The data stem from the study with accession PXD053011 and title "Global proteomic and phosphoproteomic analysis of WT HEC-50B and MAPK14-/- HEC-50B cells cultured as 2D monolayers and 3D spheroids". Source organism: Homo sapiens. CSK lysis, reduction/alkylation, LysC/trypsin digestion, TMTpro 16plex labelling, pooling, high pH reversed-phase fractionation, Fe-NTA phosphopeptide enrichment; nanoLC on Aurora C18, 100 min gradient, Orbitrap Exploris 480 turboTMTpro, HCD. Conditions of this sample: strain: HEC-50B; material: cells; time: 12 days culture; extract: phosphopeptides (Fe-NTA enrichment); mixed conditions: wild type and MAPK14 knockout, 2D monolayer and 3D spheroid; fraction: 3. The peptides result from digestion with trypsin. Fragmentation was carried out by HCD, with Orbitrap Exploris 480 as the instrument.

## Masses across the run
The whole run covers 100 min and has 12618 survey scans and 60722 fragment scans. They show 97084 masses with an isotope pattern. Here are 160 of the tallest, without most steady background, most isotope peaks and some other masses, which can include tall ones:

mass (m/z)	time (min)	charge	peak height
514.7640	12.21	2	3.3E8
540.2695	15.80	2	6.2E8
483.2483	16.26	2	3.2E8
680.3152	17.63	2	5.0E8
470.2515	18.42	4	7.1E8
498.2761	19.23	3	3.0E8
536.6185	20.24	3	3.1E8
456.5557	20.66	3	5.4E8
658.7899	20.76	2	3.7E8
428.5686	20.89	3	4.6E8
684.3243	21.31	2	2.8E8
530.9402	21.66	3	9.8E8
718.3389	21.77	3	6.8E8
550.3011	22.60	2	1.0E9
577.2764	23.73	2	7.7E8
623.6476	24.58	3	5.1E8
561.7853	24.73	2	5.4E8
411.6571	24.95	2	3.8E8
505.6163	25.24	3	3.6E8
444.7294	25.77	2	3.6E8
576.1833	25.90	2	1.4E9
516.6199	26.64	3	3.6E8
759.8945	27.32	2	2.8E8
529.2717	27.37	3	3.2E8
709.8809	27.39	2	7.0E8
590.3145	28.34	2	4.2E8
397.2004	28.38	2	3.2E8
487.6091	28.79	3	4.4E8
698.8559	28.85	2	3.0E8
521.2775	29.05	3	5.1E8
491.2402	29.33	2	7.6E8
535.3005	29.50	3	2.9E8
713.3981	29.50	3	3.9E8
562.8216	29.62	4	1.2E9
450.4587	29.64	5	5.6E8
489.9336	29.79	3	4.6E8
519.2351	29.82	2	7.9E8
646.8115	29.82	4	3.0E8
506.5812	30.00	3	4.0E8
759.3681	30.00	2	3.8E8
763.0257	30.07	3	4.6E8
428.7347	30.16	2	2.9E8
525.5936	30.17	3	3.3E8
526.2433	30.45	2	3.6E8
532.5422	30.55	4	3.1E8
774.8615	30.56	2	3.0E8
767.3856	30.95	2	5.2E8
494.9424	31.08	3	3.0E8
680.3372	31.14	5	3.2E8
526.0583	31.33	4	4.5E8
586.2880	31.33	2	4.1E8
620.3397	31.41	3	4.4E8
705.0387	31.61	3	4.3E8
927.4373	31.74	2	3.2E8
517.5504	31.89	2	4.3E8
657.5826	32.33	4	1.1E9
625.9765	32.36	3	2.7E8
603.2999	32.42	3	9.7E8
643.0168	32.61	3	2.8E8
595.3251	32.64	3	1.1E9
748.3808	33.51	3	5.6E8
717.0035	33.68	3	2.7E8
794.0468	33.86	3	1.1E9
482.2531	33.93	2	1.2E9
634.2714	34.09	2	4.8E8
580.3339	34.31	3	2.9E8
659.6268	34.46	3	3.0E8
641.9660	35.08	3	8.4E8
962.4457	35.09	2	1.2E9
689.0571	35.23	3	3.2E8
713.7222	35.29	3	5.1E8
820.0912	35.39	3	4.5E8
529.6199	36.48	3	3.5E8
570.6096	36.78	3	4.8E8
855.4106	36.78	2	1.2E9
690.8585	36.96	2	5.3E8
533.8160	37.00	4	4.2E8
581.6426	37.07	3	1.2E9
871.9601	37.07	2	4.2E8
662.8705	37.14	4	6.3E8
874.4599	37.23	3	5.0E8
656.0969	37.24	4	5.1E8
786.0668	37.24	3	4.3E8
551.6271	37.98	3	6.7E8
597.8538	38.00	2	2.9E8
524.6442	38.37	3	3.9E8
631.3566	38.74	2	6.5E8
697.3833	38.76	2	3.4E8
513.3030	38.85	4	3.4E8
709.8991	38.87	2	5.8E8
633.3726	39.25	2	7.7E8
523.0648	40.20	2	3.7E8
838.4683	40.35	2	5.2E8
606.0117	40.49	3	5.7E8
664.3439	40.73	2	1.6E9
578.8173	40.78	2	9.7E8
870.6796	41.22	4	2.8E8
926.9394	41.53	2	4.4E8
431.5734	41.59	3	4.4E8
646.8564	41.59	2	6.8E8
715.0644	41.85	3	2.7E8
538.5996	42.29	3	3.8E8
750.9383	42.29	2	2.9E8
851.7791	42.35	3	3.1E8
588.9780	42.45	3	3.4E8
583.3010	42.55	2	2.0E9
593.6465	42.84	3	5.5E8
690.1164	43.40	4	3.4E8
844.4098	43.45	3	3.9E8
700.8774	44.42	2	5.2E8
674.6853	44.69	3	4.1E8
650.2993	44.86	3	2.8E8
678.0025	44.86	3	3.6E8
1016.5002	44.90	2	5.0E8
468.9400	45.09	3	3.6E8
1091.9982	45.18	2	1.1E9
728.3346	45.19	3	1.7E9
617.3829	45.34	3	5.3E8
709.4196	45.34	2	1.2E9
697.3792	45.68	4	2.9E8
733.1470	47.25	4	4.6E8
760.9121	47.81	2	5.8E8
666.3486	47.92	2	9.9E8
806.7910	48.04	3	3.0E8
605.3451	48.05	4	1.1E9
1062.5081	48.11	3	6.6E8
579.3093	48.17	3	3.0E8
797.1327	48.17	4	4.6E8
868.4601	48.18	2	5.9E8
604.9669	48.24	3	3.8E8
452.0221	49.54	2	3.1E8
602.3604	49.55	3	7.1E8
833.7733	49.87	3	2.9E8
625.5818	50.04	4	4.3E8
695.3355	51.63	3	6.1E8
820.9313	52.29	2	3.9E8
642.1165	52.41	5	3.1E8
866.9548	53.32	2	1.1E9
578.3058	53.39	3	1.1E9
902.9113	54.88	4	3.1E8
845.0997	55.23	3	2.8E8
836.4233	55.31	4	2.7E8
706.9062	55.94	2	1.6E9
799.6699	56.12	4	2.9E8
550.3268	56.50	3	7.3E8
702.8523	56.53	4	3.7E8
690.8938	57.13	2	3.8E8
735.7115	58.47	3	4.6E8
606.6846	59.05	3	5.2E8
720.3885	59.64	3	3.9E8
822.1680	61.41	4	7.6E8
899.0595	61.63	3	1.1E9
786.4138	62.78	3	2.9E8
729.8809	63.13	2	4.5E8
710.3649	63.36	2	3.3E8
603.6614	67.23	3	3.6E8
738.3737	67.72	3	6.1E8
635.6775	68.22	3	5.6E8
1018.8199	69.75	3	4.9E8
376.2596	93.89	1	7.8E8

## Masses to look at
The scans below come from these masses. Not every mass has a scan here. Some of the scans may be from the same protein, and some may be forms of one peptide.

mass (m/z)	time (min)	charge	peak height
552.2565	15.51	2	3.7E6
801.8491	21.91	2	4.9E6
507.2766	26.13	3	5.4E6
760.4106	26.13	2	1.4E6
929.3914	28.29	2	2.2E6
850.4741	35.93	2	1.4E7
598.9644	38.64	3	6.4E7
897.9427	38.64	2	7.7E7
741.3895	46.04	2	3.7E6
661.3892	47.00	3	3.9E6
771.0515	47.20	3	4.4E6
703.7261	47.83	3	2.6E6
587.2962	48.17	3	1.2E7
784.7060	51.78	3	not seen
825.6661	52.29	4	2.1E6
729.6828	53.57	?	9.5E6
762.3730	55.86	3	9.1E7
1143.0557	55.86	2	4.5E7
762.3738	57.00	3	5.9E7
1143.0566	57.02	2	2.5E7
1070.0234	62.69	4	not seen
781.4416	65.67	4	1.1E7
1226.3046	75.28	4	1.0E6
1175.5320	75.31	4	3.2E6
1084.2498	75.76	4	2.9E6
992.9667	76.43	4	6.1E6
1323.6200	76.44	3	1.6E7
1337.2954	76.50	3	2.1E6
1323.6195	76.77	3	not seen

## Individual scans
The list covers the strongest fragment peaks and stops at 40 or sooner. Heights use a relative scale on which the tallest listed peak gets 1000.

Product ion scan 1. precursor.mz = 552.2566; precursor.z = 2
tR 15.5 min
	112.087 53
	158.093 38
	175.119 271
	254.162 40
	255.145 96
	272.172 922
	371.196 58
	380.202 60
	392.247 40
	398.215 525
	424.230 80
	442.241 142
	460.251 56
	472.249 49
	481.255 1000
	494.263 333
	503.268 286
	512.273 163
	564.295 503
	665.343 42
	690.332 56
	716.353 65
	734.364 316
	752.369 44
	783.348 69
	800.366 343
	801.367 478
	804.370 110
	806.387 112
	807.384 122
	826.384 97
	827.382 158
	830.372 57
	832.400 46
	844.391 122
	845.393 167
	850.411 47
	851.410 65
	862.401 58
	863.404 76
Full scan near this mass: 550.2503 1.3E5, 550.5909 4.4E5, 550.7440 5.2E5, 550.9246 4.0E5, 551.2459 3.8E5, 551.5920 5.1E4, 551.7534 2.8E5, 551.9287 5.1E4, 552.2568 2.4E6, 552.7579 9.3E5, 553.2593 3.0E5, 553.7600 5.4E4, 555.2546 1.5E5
Fragment annotation:
| m/z | ion |
|---|---|
| 175.119 | y1 |
| 272.172 | y2 |
| 392.247 | b1 |
| 564.295 | b3 |
| 665.343 | b4 |
| 158.093 | y1-NH3 |
| 254.162 | y2-H2O |
| 255.145 | y2-NH3 |
| 442.241 | y4-H3PO4 |
| 734.364 | b5-H3PO4 |
| 503.268 | precursor-H3PO4++ |
| 112.087 | imm(R-NH3) |
Best match: [TMTpro]-SGDTS[Phospho]PR (confident)

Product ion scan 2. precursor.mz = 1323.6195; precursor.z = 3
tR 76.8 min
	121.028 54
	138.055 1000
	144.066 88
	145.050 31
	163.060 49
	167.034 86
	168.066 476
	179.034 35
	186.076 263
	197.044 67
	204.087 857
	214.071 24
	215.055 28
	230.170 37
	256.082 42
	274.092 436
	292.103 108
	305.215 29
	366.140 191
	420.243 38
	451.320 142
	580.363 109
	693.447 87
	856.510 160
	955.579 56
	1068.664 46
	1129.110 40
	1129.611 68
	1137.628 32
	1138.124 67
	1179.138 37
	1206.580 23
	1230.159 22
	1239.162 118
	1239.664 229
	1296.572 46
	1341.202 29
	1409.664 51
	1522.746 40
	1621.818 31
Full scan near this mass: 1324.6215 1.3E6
Fragment annotation:
| m/z | ion |
|---|---|
| 451.320 | y1 |
| 580.363 | y2 |
| 693.447 | y3 |
| 856.510 | y4 |
| 955.579 | y5 |
| 1068.664 | y6 |
| 420.243 | b1 |
| 1206.580 | b8 |
| 138.055 | HexNAc fragment oxonium |
| 144.066 | HexNAc fragment oxonium |
| 168.066 | HexNAc-2H2O oxonium |
| 186.076 | HexNAc-H2O oxonium |
| 204.087 | HexNAc oxonium |
| 274.092 | NeuAc-H2O oxonium |
| 292.103 | NeuAc oxonium |
| 366.140 | HexHexNAc oxonium |
| 1137.628 | Y0++ |
| 1239.162 | Y1++ |
| 305.215 | whole tag |
| 1138.124 | Y0++ isotope |
| 1239.664 | Y1++ isotope |
Best match: [TMTpro]-DNATEEEILVYLEK[TMTpro] carrying about 1695 Da of N-glycan of unsettled composition (probable)

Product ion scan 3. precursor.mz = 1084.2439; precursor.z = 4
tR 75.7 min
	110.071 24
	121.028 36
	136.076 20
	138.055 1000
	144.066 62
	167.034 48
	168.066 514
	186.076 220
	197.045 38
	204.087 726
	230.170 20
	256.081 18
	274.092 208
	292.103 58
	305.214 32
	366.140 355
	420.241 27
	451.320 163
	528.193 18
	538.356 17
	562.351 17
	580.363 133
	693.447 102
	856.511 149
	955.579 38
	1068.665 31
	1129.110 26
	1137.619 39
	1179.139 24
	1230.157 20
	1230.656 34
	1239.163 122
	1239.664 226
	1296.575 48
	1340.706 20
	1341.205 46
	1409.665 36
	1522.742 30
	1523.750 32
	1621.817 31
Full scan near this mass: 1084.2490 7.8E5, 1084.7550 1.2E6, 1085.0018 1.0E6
Fragment annotation:
| m/z | ion |
|---|---|
| 451.320 | y1 |
| 580.363 | y2 |
| 693.447 | y3 |
| 856.511 | y4 |
| 955.579 | y5 |
| 1068.665 | y6 |
| 420.241 | b1 |
| 562.351 | y2-H2O |
| 138.055 | HexNAc fragment oxonium |
| 144.066 | HexNAc fragment oxonium |
| 168.066 | HexNAc-2H2O oxonium |
| 186.076 | HexNAc-H2O oxonium |
| 204.087 | HexNAc oxonium |
| 274.092 | NeuAc-H2O oxonium |
| 292.103 | NeuAc oxonium |
| 366.140 | HexHexNAc oxonium |
| 528.193 | Hex2HexNAc oxonium |
| 1137.619 | Y0++ |
| 1239.163 | Y1++ |
| 1340.706 | Y2++ |
| 136.076 | imm(Y) |
| 305.214 | whole tag |
| 1239.664 | Y1++ isotope |
| 1341.205 | Y2++ isotope |
Best match: [TMTpro]-DNATEEEILVYLEK[TMTpro] carrying about 2060 Da of N-glycan of unsettled composition (probable)

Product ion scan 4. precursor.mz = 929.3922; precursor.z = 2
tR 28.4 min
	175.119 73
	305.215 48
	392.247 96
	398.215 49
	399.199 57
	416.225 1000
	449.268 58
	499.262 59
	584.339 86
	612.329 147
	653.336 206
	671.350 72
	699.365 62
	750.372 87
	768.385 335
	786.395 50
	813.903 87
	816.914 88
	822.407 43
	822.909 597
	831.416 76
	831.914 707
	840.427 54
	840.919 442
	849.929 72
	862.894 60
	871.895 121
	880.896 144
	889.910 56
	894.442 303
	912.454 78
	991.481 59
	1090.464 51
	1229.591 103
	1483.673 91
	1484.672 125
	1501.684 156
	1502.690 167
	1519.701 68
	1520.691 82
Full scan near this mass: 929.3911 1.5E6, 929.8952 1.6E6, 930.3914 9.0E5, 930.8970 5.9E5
Fragment annotation:
| m/z | ion |
|---|---|
| 175.119 | y1 |
| 416.225 | y4 |
| 392.247 | b1 |
| 449.268 | b2 |
| 612.329 | b3 |
| 699.365 | b4 |
| 786.395 | b5 |
| 398.215 | y4-H2O |
| 399.199 | y4-NH3 |
| 499.262 | y5-H3PO4 |
| 653.336 | y7-H3PO4 |
| 768.385 | b5-H2O |
| 584.339 | a3 |
| 305.215 | whole tag |
Best match: [TMTpro]-SGYSSPGS[Phospho]PGT[Phospho]PGSR (likely); else [TMTpro]-SGYSS[Phospho]PGSPGT[Phospho]PGSR (unlikely); else [TMTpro]-SGYSS[Phospho]PGS[Phospho]PGTPGSR (unlikely)
Positional isomers that this scan does not fully resolve.

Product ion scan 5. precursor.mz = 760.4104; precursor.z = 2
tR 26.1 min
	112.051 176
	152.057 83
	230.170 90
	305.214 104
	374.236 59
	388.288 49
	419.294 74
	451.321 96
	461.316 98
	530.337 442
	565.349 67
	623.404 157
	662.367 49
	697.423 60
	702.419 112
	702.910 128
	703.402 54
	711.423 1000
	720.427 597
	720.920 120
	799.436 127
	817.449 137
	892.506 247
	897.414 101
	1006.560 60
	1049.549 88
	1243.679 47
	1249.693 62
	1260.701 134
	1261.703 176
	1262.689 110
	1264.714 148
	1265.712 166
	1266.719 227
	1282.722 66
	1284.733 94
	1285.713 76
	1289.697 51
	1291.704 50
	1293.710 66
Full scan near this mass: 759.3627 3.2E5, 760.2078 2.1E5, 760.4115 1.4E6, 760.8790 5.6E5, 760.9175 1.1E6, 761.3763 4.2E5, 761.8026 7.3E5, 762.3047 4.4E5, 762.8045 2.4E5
Fragment annotation:
| m/z | ion |
|---|---|
| 451.321 | y1 |
| 623.404 | y3 |
| 892.506 | y6 |
| 461.316 | b1 |
| 897.414 | b5 |
| 720.427 | y4-H2O |
| 530.337 | b2-H3PO4 |
| 799.436 | b5-H3PO4 |
| 711.423 | precursor-H3PO4++ |
| 305.214 | whole tag |
Best match: [TMTpro]-RS[Phospho]PGDTAK[TMTpro] (probable)

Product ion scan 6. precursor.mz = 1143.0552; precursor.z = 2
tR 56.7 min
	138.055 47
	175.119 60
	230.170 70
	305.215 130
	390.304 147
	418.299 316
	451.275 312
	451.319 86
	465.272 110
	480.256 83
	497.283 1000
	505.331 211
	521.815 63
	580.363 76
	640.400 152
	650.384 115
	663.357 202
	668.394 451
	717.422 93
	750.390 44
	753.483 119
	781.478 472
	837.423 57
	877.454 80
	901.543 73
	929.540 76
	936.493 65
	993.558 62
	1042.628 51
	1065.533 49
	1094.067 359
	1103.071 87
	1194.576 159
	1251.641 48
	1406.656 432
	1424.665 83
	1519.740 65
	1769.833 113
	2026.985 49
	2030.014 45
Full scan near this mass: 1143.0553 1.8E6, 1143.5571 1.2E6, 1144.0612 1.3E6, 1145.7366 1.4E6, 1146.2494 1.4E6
Fragment annotation:
| m/z | ion |
|---|---|
| 175.119 | y1 |
| 497.283 | y4 |
| 418.299 | b1 |
| 505.331 | b2 |
| 668.394 | b3 |
| 781.478 | b4 |
| 993.558 | b6 |
| 1251.641 | b8 |
| 480.256 | y4-NH3 |
| 663.357 | y6-H3PO4 |
| 750.390 | y7-H3PO4 |
| 837.423 | y8-H3PO4 |
| 936.493 | y9-H3PO4 |
| 1065.533 | y10-H3PO4 |
| 1194.576 | y11-H3PO4 |
| 1406.656 | y13-H3PO4 |
| 1519.740 | y14-H3PO4 |
| 1769.833 | y16-H3PO4 |
| 650.384 | b3-H2O |
| 390.304 | a1 |
| 640.400 | a3 |
| 753.483 | a4 |
| 1094.067 | precursor-H3PO4++ |
| 305.215 | whole tag |
Best match: [TMTpro]-ISYIPDEEVSSPS[Phospho]PPQR (probable)

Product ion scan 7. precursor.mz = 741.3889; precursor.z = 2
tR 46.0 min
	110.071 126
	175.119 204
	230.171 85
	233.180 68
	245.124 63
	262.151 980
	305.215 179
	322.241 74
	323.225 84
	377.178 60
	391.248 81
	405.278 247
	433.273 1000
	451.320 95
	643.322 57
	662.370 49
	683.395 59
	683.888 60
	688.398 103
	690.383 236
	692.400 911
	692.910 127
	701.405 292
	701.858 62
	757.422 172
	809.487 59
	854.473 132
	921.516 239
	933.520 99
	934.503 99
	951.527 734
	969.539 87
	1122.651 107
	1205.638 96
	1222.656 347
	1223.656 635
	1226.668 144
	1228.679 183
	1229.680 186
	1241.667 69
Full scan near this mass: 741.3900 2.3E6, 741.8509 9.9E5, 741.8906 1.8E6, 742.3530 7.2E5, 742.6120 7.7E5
Fragment annotation:
| m/z | ion |
|---|---|
| 175.119 | y1 |
| 262.151 | y2 |
| 377.178 | y3 |
| 688.398 | y6 |
| 433.273 | b1 |
| 245.124 | y2-NH3 |
| 757.422 | y7-H3PO4 |
| 854.473 | y8-H3PO4 |
| 951.527 | y9-H3PO4 |
| 809.487 | b5-H3PO4 |
| 1122.651 | b8-H3PO4 |
| 405.278 | a1 |
| 692.400 | precursor-H3PO4++ |
| 305.215 | whole tag |
Best match: [TMTpro]-QPPS[Phospho]LVVDSR (confident)

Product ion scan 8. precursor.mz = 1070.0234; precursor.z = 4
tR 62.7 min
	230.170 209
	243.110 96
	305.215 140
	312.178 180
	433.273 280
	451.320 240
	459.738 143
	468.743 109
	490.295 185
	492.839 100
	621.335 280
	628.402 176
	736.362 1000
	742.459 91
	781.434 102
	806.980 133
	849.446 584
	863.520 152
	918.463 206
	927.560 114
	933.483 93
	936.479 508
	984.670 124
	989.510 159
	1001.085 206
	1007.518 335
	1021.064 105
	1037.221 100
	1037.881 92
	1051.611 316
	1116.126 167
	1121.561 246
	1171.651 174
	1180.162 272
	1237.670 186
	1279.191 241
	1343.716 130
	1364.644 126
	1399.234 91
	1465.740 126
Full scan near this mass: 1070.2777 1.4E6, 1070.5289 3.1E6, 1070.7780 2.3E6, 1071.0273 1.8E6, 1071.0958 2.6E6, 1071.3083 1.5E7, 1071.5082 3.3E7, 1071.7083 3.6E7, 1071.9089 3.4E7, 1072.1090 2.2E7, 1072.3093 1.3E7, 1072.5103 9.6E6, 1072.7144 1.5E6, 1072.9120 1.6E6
Fragment annotation:
| m/z | ion |
|---|---|
| 451.320 | y1 |
| 984.670 | y3 |
| 492.839 | y3++ |
| 628.402 | y5++ |
| 742.459 | y7++ |
| 806.980 | y8++ |
| 863.520 | y9++ |
| 927.560 | y10++ |
| 1001.085 | y11++ |
| 1051.611 | y12++ |
| 1116.126 | y13++ |
| 1180.162 | y14++ |
| 1237.670 | y15++ |
| 433.273 | b1 |
| 490.295 | b2 |
| 621.335 | b3 |
| 736.362 | b4 |
| 849.446 | b5 |
| 936.479 | b6 |
| 1007.518 | b7 |
| 1121.561 | b8 |
| 1364.644 | b10 |
| 1171.651 | y14-NH3++ |
| 1279.191 | y16-H3PO4++ |
| 1343.716 | y17-H3PO4++ |
| 1465.740 | y19-H3PO4++ |
| 918.463 | b6-H2O |
| 989.510 | b7-H2O |
| 243.110 | int. NQ |
| 305.215 | whole tag |
Best match: [TMTpro]-QGMDLSANQDEET[Phospho]DQETFQLEIDRDTK[TMTpro]K[TMTpro] (confident)

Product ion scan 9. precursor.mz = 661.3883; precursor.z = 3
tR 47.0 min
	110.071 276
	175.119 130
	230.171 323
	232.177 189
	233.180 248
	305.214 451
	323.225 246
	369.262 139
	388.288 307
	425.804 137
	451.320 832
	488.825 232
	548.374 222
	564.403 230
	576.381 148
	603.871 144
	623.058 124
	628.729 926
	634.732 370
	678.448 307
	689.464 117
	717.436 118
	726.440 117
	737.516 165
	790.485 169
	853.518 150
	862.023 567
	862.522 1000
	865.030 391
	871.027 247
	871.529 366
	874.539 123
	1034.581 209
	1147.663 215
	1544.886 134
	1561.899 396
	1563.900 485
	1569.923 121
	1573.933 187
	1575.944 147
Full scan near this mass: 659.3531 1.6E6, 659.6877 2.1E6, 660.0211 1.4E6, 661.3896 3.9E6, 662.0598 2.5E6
Fragment annotation:
| m/z | ion |
|---|---|
| 451.320 | y1 |
| 564.403 | y2 |
| 678.448 | y3 |
| 737.516 | b1 |
| 369.262 | b1++ |
| 425.804 | b2++ |
| 1034.581 | y7-H3PO4 |
| 1147.663 | y8-H3PO4 |
| 488.825 | b4-H3PO4++ |
| 603.871 | b6-H3PO4++ |
| 717.436 | b8-H3PO4++ |
| 628.729 | precursor-H3PO4+++ |
| 305.214 | whole tag |
Best match: [TMTpro]-K[TMTpro]IGS[Phospho]TENLK[TMTpro] (probable)

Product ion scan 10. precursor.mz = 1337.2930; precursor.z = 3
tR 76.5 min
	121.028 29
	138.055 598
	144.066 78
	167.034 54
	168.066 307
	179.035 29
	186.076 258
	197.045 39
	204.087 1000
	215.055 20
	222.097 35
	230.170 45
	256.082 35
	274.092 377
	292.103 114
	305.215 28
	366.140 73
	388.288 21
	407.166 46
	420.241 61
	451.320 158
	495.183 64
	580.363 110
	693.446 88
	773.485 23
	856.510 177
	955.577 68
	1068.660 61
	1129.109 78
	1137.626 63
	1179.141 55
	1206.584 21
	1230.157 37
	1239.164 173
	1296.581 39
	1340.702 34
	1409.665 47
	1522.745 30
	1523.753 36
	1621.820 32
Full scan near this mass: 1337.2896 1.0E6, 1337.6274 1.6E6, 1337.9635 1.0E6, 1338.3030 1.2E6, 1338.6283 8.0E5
Fragment annotation:
| m/z | ion |
|---|---|
| 451.320 | y1 |
| 580.363 | y2 |
| 693.446 | y3 |
| 856.510 | y4 |
| 955.577 | y5 |
| 1068.660 | y6 |
| 420.241 | b1 |
| 1206.584 | b8 |
| 138.055 | HexNAc fragment oxonium |
| 144.066 | HexNAc fragment oxonium |
| 168.066 | HexNAc-2H2O oxonium |
| 186.076 | HexNAc-H2O oxonium |
| 204.087 | HexNAc oxonium |
| 274.092 | NeuAc-H2O oxonium |
| 292.103 | NeuAc oxonium |
| 366.140 | HexHexNAc oxonium |
| 1137.626 | Y0++ |
| 1239.164 | Y1++ |
| 1340.702 | Y2++ |
| 305.215 | whole tag |
Best match: [TMTpro]-DNATEEEILVYLEK[TMTpro] carrying about 1736 Da of N-glycan of unsettled composition (probable)

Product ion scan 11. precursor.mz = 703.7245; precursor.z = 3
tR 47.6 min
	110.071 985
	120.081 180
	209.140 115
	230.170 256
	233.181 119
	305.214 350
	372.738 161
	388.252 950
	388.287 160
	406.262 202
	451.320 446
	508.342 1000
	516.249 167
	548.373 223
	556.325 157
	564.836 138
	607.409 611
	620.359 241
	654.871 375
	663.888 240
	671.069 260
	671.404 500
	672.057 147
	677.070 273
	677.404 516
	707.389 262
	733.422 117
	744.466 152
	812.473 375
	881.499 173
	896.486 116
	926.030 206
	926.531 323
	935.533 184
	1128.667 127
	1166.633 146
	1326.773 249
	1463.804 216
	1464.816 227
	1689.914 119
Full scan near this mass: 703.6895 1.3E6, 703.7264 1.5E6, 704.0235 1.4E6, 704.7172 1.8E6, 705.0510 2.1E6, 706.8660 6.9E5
Fragment annotation:
| m/z | ion |
|---|---|
| 451.320 | y1 |
| 548.373 | y2 |
| 1128.667 | y7 |
| 564.836 | y7++ |
| 1326.773 | y9 |
| 663.888 | y9++ |
| 812.473 | y12++ |
| 556.325 | y7-NH3++ |
| 1463.804 | b11-H3PO4 |
| 671.069 | precursor-H3PO4+++ |
| 305.214 | whole tag |
| 671.404 | precursor-H3PO4+++ isotope |
| 1464.816 | b11-H3PO4 isotope |
Best match: [TMTpro]-T[Phospho]PSLPTPPTREPK[TMTpro] (likely); else [TMTpro]-TPS[Phospho]LPTPPTREPK[TMTpro] (unlikely)
Positional isomers that this scan does not fully resolve.

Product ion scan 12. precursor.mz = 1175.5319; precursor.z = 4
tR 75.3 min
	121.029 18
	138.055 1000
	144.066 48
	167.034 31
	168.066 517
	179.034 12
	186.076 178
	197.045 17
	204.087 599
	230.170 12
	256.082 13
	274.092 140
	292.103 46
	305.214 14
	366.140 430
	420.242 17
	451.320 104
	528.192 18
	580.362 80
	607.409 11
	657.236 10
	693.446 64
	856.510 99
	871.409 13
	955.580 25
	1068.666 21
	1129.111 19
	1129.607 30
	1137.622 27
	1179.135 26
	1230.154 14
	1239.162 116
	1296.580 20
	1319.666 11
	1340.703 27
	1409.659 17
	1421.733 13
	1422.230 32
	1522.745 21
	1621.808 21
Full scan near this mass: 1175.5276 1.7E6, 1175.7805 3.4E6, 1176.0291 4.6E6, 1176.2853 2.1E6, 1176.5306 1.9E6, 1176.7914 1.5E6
Fragment annotation:
| m/z | ion |
|---|---|
| 451.320 | y1 |
| 580.362 | y2 |
| 693.446 | y3 |
| 856.510 | y4 |
| 955.580 | y5 |
| 1068.666 | y6 |
| 420.242 | b1 |
| 1319.666 | b9 |
| 138.055 | HexNAc fragment oxonium |
| 144.066 | HexNAc fragment oxonium |
| 168.066 | HexNAc-2H2O oxonium |
| 186.076 | HexNAc-H2O oxonium |
| 204.087 | HexNAc oxonium |
| 274.092 | NeuAc-H2O oxonium |
| 292.103 | NeuAc oxonium |
| 366.140 | HexHexNAc oxonium |
| 528.192 | Hex2HexNAc oxonium |
| 657.236 | HexHexNAcNeuAc oxonium |
| 1137.622 | Y0++ |
| 1239.162 | Y1++ |
| 1340.703 | Y2++ |
| 1421.733 | Y3++ |
| 305.214 | whole tag |
| 1422.230 | Y3++ isotope |
Best match: [TMTpro]-DNATEEEILVYLEK[TMTpro] with an N-glycan of about 2425 Da, composition not settled (probable)

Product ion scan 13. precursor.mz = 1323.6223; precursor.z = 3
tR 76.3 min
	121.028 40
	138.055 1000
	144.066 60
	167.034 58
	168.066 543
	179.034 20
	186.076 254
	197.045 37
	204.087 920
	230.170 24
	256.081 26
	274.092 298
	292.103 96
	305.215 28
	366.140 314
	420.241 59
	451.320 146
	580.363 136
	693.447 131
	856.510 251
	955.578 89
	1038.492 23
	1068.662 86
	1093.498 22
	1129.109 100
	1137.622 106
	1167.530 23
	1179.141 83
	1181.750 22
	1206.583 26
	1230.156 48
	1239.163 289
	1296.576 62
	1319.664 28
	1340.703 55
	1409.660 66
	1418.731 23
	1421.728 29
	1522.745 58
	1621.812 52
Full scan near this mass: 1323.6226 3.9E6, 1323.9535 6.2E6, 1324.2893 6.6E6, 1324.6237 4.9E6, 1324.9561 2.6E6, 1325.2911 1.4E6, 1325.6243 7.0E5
Fragment annotation:
| m/z | ion |
|---|---|
| 451.320 | y1 |
| 580.363 | y2 |
| 693.447 | y3 |
| 856.510 | y4 |
| 955.578 | y5 |
| 1068.662 | y6 |
| 1181.750 | y7 |
| 420.241 | b1 |
| 1093.498 | b7 |
| 1206.583 | b8 |
| 1319.664 | b9 |
| 1418.731 | b10 |
| 138.055 | HexNAc fragment oxonium |
| 144.066 | HexNAc fragment oxonium |
| 168.066 | HexNAc-2H2O oxonium |
| 186.076 | HexNAc-H2O oxonium |
| 204.087 | HexNAc oxonium |
| 274.092 | NeuAc-H2O oxonium |
| 292.103 | NeuAc oxonium |
| 366.140 | HexHexNAc oxonium |
| 1137.622 | Y0++ |
| 1239.163 | Y1++ |
| 1340.703 | Y2++ |
| 1421.728 | Y3++ |
| 305.215 | whole tag |
Best match: [TMTpro]-DNATEEEILVYLEK[TMTpro], glycosylated (about 1695 Da of glycan, composition uncertain) (probable)

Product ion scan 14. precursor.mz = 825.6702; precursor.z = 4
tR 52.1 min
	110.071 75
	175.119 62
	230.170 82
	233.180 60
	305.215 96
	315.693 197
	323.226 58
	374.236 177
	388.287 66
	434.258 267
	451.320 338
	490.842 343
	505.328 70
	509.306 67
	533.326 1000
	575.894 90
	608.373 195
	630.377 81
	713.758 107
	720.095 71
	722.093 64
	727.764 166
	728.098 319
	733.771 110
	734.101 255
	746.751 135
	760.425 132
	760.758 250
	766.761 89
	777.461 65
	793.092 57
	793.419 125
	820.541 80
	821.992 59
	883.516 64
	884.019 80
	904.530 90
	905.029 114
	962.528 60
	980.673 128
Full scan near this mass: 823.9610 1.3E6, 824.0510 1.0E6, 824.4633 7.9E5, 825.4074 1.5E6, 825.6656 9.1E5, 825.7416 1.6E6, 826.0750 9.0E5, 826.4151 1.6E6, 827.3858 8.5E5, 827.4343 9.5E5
Fragment annotation:
| m/z | ion |
|---|---|
| 451.320 | y1 |
| 980.673 | y3 |
| 490.842 | y3++ |
| 575.894 | y5++ |
| 434.258 | b1 |
| 533.326 | b2 |
| 630.377 | b3 |
| 505.328 | a2 |
| 305.215 | whole tag |
Best match: [TMTpro]-EVPPPPAEES[Phospho]EEEDDDGLPK[TMTpro]K[TMTpro] (probable)

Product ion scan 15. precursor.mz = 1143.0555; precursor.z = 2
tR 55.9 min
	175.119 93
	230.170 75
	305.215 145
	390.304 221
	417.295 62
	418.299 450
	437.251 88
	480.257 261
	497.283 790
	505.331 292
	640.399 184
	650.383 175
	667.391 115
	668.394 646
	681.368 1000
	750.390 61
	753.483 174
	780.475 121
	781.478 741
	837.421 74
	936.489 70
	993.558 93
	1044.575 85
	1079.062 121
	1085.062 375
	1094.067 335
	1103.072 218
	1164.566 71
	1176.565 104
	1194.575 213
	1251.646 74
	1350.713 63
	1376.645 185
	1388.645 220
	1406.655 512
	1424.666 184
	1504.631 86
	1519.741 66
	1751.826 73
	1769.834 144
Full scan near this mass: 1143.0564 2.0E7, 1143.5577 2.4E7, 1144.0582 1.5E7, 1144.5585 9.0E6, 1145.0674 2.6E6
Same precursor as scan 6. A modification may sit on another residue here, which would move the fragments between the two sites. Shared peaks include scan 6's b1, b2, b3, b4, b6, b8, y1 and y4.
Fragment annotation:
| m/z | ion |
|---|---|
| 175.119 | y1 |
| 497.283 | y4 |
| 681.368 | y6 |
| 1504.631 | y13 |
| 418.299 | b1 |
| 505.331 | b2 |
| 668.394 | b3 |
| 781.478 | b4 |
| 993.558 | b6 |
| 1251.646 | b8 |
| 1350.713 | b9 |
| 480.257 | y4-NH3 |
| 750.390 | y7-H3PO4 |
| 837.421 | y8-H3PO4 |
| 936.489 | y9-H3PO4 |
| 1194.575 | y11-H3PO4 |
| 1406.655 | y13-H3PO4 |
| 1519.741 | y14-H3PO4 |
| 1769.834 | y16-H3PO4 |
| 650.383 | b3-H2O |
| 390.304 | a1 |
| 640.399 | a3 |
| 753.483 | a4 |
| 1094.067 | precursor-H3PO4++ |
| 305.215 | whole tag |
Best match: [TMTpro]-ISYIPDEEVSS[Phospho]PSPPQR (probable)

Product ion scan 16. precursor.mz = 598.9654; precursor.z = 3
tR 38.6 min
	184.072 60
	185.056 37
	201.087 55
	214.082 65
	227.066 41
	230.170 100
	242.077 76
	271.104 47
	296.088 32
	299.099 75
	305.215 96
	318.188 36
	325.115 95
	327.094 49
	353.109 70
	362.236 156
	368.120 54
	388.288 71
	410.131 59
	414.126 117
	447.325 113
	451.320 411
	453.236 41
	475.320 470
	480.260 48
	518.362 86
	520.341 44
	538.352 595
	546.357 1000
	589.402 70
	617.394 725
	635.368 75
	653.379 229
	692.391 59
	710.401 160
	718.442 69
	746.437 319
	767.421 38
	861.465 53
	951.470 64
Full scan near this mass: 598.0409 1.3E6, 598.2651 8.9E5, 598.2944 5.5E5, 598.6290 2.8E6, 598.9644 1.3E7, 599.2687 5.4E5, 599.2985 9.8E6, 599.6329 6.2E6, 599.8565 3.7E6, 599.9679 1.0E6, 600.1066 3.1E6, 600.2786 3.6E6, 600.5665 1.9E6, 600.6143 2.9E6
Fragment annotation:
| m/z | ion |
|---|---|
| 451.320 | y1 |
| 538.352 | y2 |
| 653.379 | y3 |
| 710.401 | y4 |
| 767.421 | y5 |
| 362.236 | b1 |
| 475.320 | b2 |
| 546.357 | b3 |
| 617.394 | b4 |
| 746.437 | b5 |
| 861.465 | b6 |
| 520.341 | y2-H2O |
| 635.368 | y3-H2O |
| 318.188 | y3-H2O++ |
| 692.391 | y4-H2O |
| 951.470 | y7-H3PO4 |
| 447.325 | a2 |
| 518.362 | a3 |
| 589.402 | a4 |
| 718.442 | a5 |
| 201.087 | int. AE |
| 305.215 | whole tag |
Best match: [TMTpro]-GLAAEDS[Phospho]GGDSK[TMTpro] (confident)

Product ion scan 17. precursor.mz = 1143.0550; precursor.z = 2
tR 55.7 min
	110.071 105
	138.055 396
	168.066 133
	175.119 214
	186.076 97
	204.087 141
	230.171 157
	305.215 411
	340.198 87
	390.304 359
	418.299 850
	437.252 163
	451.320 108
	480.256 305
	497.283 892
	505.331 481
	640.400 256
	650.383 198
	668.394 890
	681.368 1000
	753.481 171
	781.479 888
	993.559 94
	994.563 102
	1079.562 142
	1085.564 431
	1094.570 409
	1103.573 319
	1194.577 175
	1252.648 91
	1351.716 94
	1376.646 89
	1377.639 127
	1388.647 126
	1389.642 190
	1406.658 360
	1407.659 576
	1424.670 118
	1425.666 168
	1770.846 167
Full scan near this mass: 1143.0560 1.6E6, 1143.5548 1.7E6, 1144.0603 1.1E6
Same precursor as scan 6. A modification may sit on another residue here, which would move the fragments between the two sites. Recurring here: scan 6's b1, b2, b3, b4, b6, y1 and y4.
Fragment annotation:
| m/z | ion |
|---|---|
| 175.119 | y1 |
| 497.283 | y4 |
| 681.368 | y6 |
| 418.299 | b1 |
| 505.331 | b2 |
| 668.394 | b3 |
| 781.479 | b4 |
| 993.559 | b6 |
| 480.256 | y4-NH3 |
| 1194.577 | y11-H3PO4 |
| 1406.658 | y13-H3PO4 |
| 650.383 | b3-H2O |
| 390.304 | a1 |
| 640.400 | a3 |
| 753.481 | a4 |
| 305.215 | whole tag |
| 994.563 | b6 isotope |
| 1407.659 | y13-H3PO4 isotope |
Best match: [TMTpro]-ISYIPDEEVSS[Phospho]PSPPQR (likely); else [TMTpro]-ISYIPDEEVS[Phospho]SPSPPQR (unlikely)
Positional isomers that this scan does not fully resolve.

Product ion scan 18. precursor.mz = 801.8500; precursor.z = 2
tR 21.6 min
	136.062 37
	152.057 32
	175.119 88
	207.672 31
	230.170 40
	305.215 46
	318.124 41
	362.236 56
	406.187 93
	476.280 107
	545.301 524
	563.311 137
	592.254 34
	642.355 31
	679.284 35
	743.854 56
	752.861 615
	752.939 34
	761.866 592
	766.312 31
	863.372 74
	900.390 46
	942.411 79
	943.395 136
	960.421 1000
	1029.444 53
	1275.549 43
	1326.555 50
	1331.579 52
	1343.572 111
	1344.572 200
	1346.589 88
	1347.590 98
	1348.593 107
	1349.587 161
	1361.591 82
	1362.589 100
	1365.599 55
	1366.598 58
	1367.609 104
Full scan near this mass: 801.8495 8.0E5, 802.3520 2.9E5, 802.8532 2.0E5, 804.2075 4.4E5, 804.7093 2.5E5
Fragment annotation:
| m/z | ion |
|---|---|
| 175.119 | y1 |
| 406.187 | y3 |
| 592.254 | y5 |
| 679.284 | y6 |
| 766.312 | y7 |
| 863.372 | y8 |
| 960.421 | y9 |
| 362.236 | b1 |
| 476.280 | b2 |
| 318.124 | y2-NH3 |
| 942.411 | y9-H2O |
| 943.395 | y9-NH3 |
| 1029.444 | y10-H3PO4 |
| 545.301 | b3-H3PO4 |
| 642.355 | b4-H3PO4 |
| 752.861 | precursor-H3PO4++ |
| 305.215 | whole tag |
Best match: [TMTpro]-GNS[Phospho]PPSSGEAC[Carbamidomethyl]R (confident)

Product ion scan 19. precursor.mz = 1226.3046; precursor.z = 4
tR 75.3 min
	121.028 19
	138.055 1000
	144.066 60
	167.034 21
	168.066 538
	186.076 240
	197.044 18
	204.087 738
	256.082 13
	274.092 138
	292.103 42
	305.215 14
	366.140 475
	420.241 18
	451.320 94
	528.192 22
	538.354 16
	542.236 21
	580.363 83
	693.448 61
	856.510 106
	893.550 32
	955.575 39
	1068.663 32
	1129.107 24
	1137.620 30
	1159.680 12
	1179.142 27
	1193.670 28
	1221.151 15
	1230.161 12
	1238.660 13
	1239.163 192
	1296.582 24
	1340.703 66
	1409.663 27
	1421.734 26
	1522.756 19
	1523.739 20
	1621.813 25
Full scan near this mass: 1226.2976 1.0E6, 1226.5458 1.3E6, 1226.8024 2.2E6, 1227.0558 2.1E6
Fragment annotation:
| m/z | ion |
|---|---|
| 451.320 | y1 |
| 580.363 | y2 |
| 693.448 | y3 |
| 856.510 | y4 |
| 955.575 | y5 |
| 1068.663 | y6 |
| 420.241 | b1 |
| 138.055 | HexNAc fragment oxonium |
| 144.066 | HexNAc fragment oxonium |
| 168.066 | HexNAc-2H2O oxonium |
| 186.076 | HexNAc-H2O oxonium |
| 204.087 | HexNAc oxonium |
| 274.092 | NeuAc-H2O oxonium |
| 292.103 | NeuAc oxonium |
| 366.140 | HexHexNAc oxonium |
| 528.192 | Hex2HexNAc oxonium |
| 1137.620 | Y0++ |
| 1239.163 | Y1++ |
| 1340.703 | Y2++ |
| 1421.734 | Y3++ |
| 305.215 | whole tag |
Best match: [TMTpro]-DNATEEEILVYLEK[TMTpro] plus an N-glycan near 2628 Da; its composition is open (probable)

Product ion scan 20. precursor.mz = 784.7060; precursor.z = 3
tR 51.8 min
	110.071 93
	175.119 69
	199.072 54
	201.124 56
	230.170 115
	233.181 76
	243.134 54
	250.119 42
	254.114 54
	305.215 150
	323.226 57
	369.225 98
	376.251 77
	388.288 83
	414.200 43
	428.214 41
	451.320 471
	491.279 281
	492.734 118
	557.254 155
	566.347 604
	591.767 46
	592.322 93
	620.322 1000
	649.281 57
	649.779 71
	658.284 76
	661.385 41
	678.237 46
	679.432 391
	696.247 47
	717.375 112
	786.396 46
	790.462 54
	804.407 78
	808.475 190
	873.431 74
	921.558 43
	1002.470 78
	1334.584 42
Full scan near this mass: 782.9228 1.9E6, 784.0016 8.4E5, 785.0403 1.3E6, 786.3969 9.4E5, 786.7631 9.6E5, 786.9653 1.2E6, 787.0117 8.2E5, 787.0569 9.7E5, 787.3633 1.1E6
Fragment annotation:
| m/z | ion |
|---|---|
| 451.320 | y1 |
| 566.347 | y2 |
| 679.432 | y3 |
| 808.475 | y4 |
| 921.558 | y5 |
| 376.251 | b1 |
| 491.279 | b2 |
| 620.322 | b3 |
| 717.375 | b4 |
| 804.407 | b5 |
| 790.462 | y4-H2O |
| 786.396 | b5-H2O |
| 873.431 | b6-H3PO4 |
| 1002.470 | b7-H3PO4 |
| 592.322 | a3 |
| 243.134 | int. LE |
| 305.215 | whole tag |
Best match: [TMTpro]-ADEPSS[Phospho]EESDLEIDK[TMTpro] (likely); else [TMTpro]-ADEPSSEES[Phospho]DLEIDK[TMTpro] (unlikely); else [TMTpro]-ADEPS[Phospho]SEESDLEIDK[TMTpro] (unlikely)
Positional isomers that this scan does not fully resolve.

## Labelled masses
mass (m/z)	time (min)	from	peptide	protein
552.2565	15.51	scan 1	[TMTpro]-SGDTS[Phospho]PR	MAPT
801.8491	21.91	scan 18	[TMTpro]-GNS[Phospho]PPSSGEAC[Carbamidomethyl]R	NAA10
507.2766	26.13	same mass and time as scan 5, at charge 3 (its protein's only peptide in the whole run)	[TMTpro]-RS[Phospho]PGDTAK[TMTpro]	PEX19 (rests on one peptide)
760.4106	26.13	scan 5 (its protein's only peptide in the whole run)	[TMTpro]-RS[Phospho]PGDTAK[TMTpro]	PEX19 (rests on one peptide)
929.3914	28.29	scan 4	[TMTpro]-SGYSSPGS[Phospho]PGT[Phospho]PGSR (site uncertain)	MAPT
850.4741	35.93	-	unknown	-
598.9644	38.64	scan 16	[TMTpro]-GLAAEDS[Phospho]GGDSK[TMTpro]	NAA10
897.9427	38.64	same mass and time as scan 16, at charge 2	[TMTpro]-GLAAEDS[Phospho]GGDSK[TMTpro]	NAA10
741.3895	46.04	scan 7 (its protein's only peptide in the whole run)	[TMTpro]-QPPS[Phospho]LVVDSR	RNF31 (rests on one peptide)
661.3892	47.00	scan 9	[TMTpro]-K[TMTpro]IGS[Phospho]TENLK[TMTpro]	MAPT
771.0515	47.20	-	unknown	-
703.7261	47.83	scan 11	[TMTpro]-T[Phospho]PSLPTPPTREPK[TMTpro] (site uncertain)	MAPT
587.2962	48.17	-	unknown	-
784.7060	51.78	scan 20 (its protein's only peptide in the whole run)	[TMTpro]-ADEPSS[Phospho]EESDLEIDK[TMTpro] (site uncertain)	ST13P4 (or a close relative) (rests on one peptide)
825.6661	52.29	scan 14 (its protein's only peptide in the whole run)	[TMTpro]-EVPPPPAEES[Phospho]EEEDDDGLPK[TMTpro]K[TMTpro]	ANTXR1 (rests on one peptide)
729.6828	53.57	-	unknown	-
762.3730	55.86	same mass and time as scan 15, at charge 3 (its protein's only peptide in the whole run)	[TMTpro]-ISYIPDEEVSS[Phospho]PSPPQR	IGF2BP2 (rests on one peptide)
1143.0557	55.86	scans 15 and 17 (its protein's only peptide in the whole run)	[TMTpro]-ISYIPDEEVSS[Phospho]PSPPQR	IGF2BP2 (rests on one peptide)
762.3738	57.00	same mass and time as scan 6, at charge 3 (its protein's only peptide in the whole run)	[TMTpro]-ISYIPDEEVSSPS[Phospho]PPQR	IGF2BP2 (rests on one peptide)
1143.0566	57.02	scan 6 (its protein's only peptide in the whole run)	[TMTpro]-ISYIPDEEVSSPS[Phospho]PPQR	IGF2BP2 (rests on one peptide)
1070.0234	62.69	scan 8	[TMTpro]-QGMDLSANQDEET[Phospho]DQETFQLEIDRDTK[TMTpro]K[TMTpro]	FSCN1
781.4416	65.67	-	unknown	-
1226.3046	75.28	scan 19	[TMTpro]-DNATEEEILVYLEK[TMTpro], glycosylated (about 2628 Da of glycan, composition uncertain)	PSAP
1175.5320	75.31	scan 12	[TMTpro]-DNATEEEILVYLEK[TMTpro], glycosylated (about 2425 Da of glycan, composition uncertain)	PSAP
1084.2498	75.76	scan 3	[TMTpro]-DNATEEEILVYLEK[TMTpro] with an N-glycan of about 2060 Da, composition not settled	PSAP
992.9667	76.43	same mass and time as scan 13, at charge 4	[TMTpro]-DNATEEEILVYLEK[TMTpro] plus an N-glycan near 1695 Da; its composition is open	PSAP
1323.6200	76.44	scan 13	[TMTpro]-DNATEEEILVYLEK[TMTpro] carrying about 1695 Da of N-glycan of unsettled composition	PSAP
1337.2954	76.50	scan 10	[TMTpro]-DNATEEEILVYLEK[TMTpro] plus an N-glycan near 1736 Da; its composition is open	PSAP
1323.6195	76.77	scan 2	[TMTpro]-DNATEEEILVYLEK[TMTpro] with an N-glycan of about 1695 Da, composition not settled	PSAP

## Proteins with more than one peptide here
- Scans 1, 4, 9 and 11: 4 peptides of Microtubule-associated protein tau (MAPT, P10636). These scans cover residues 512-526, 529-541, 576-584 and 717-723 of its 758 residues.
- Scans 16 and 18: 2 peptides of N-alpha-acetyltransferase 10 (NAA10, P41227). These scans cover residues 184-195 and 199-210 of its 235 residues.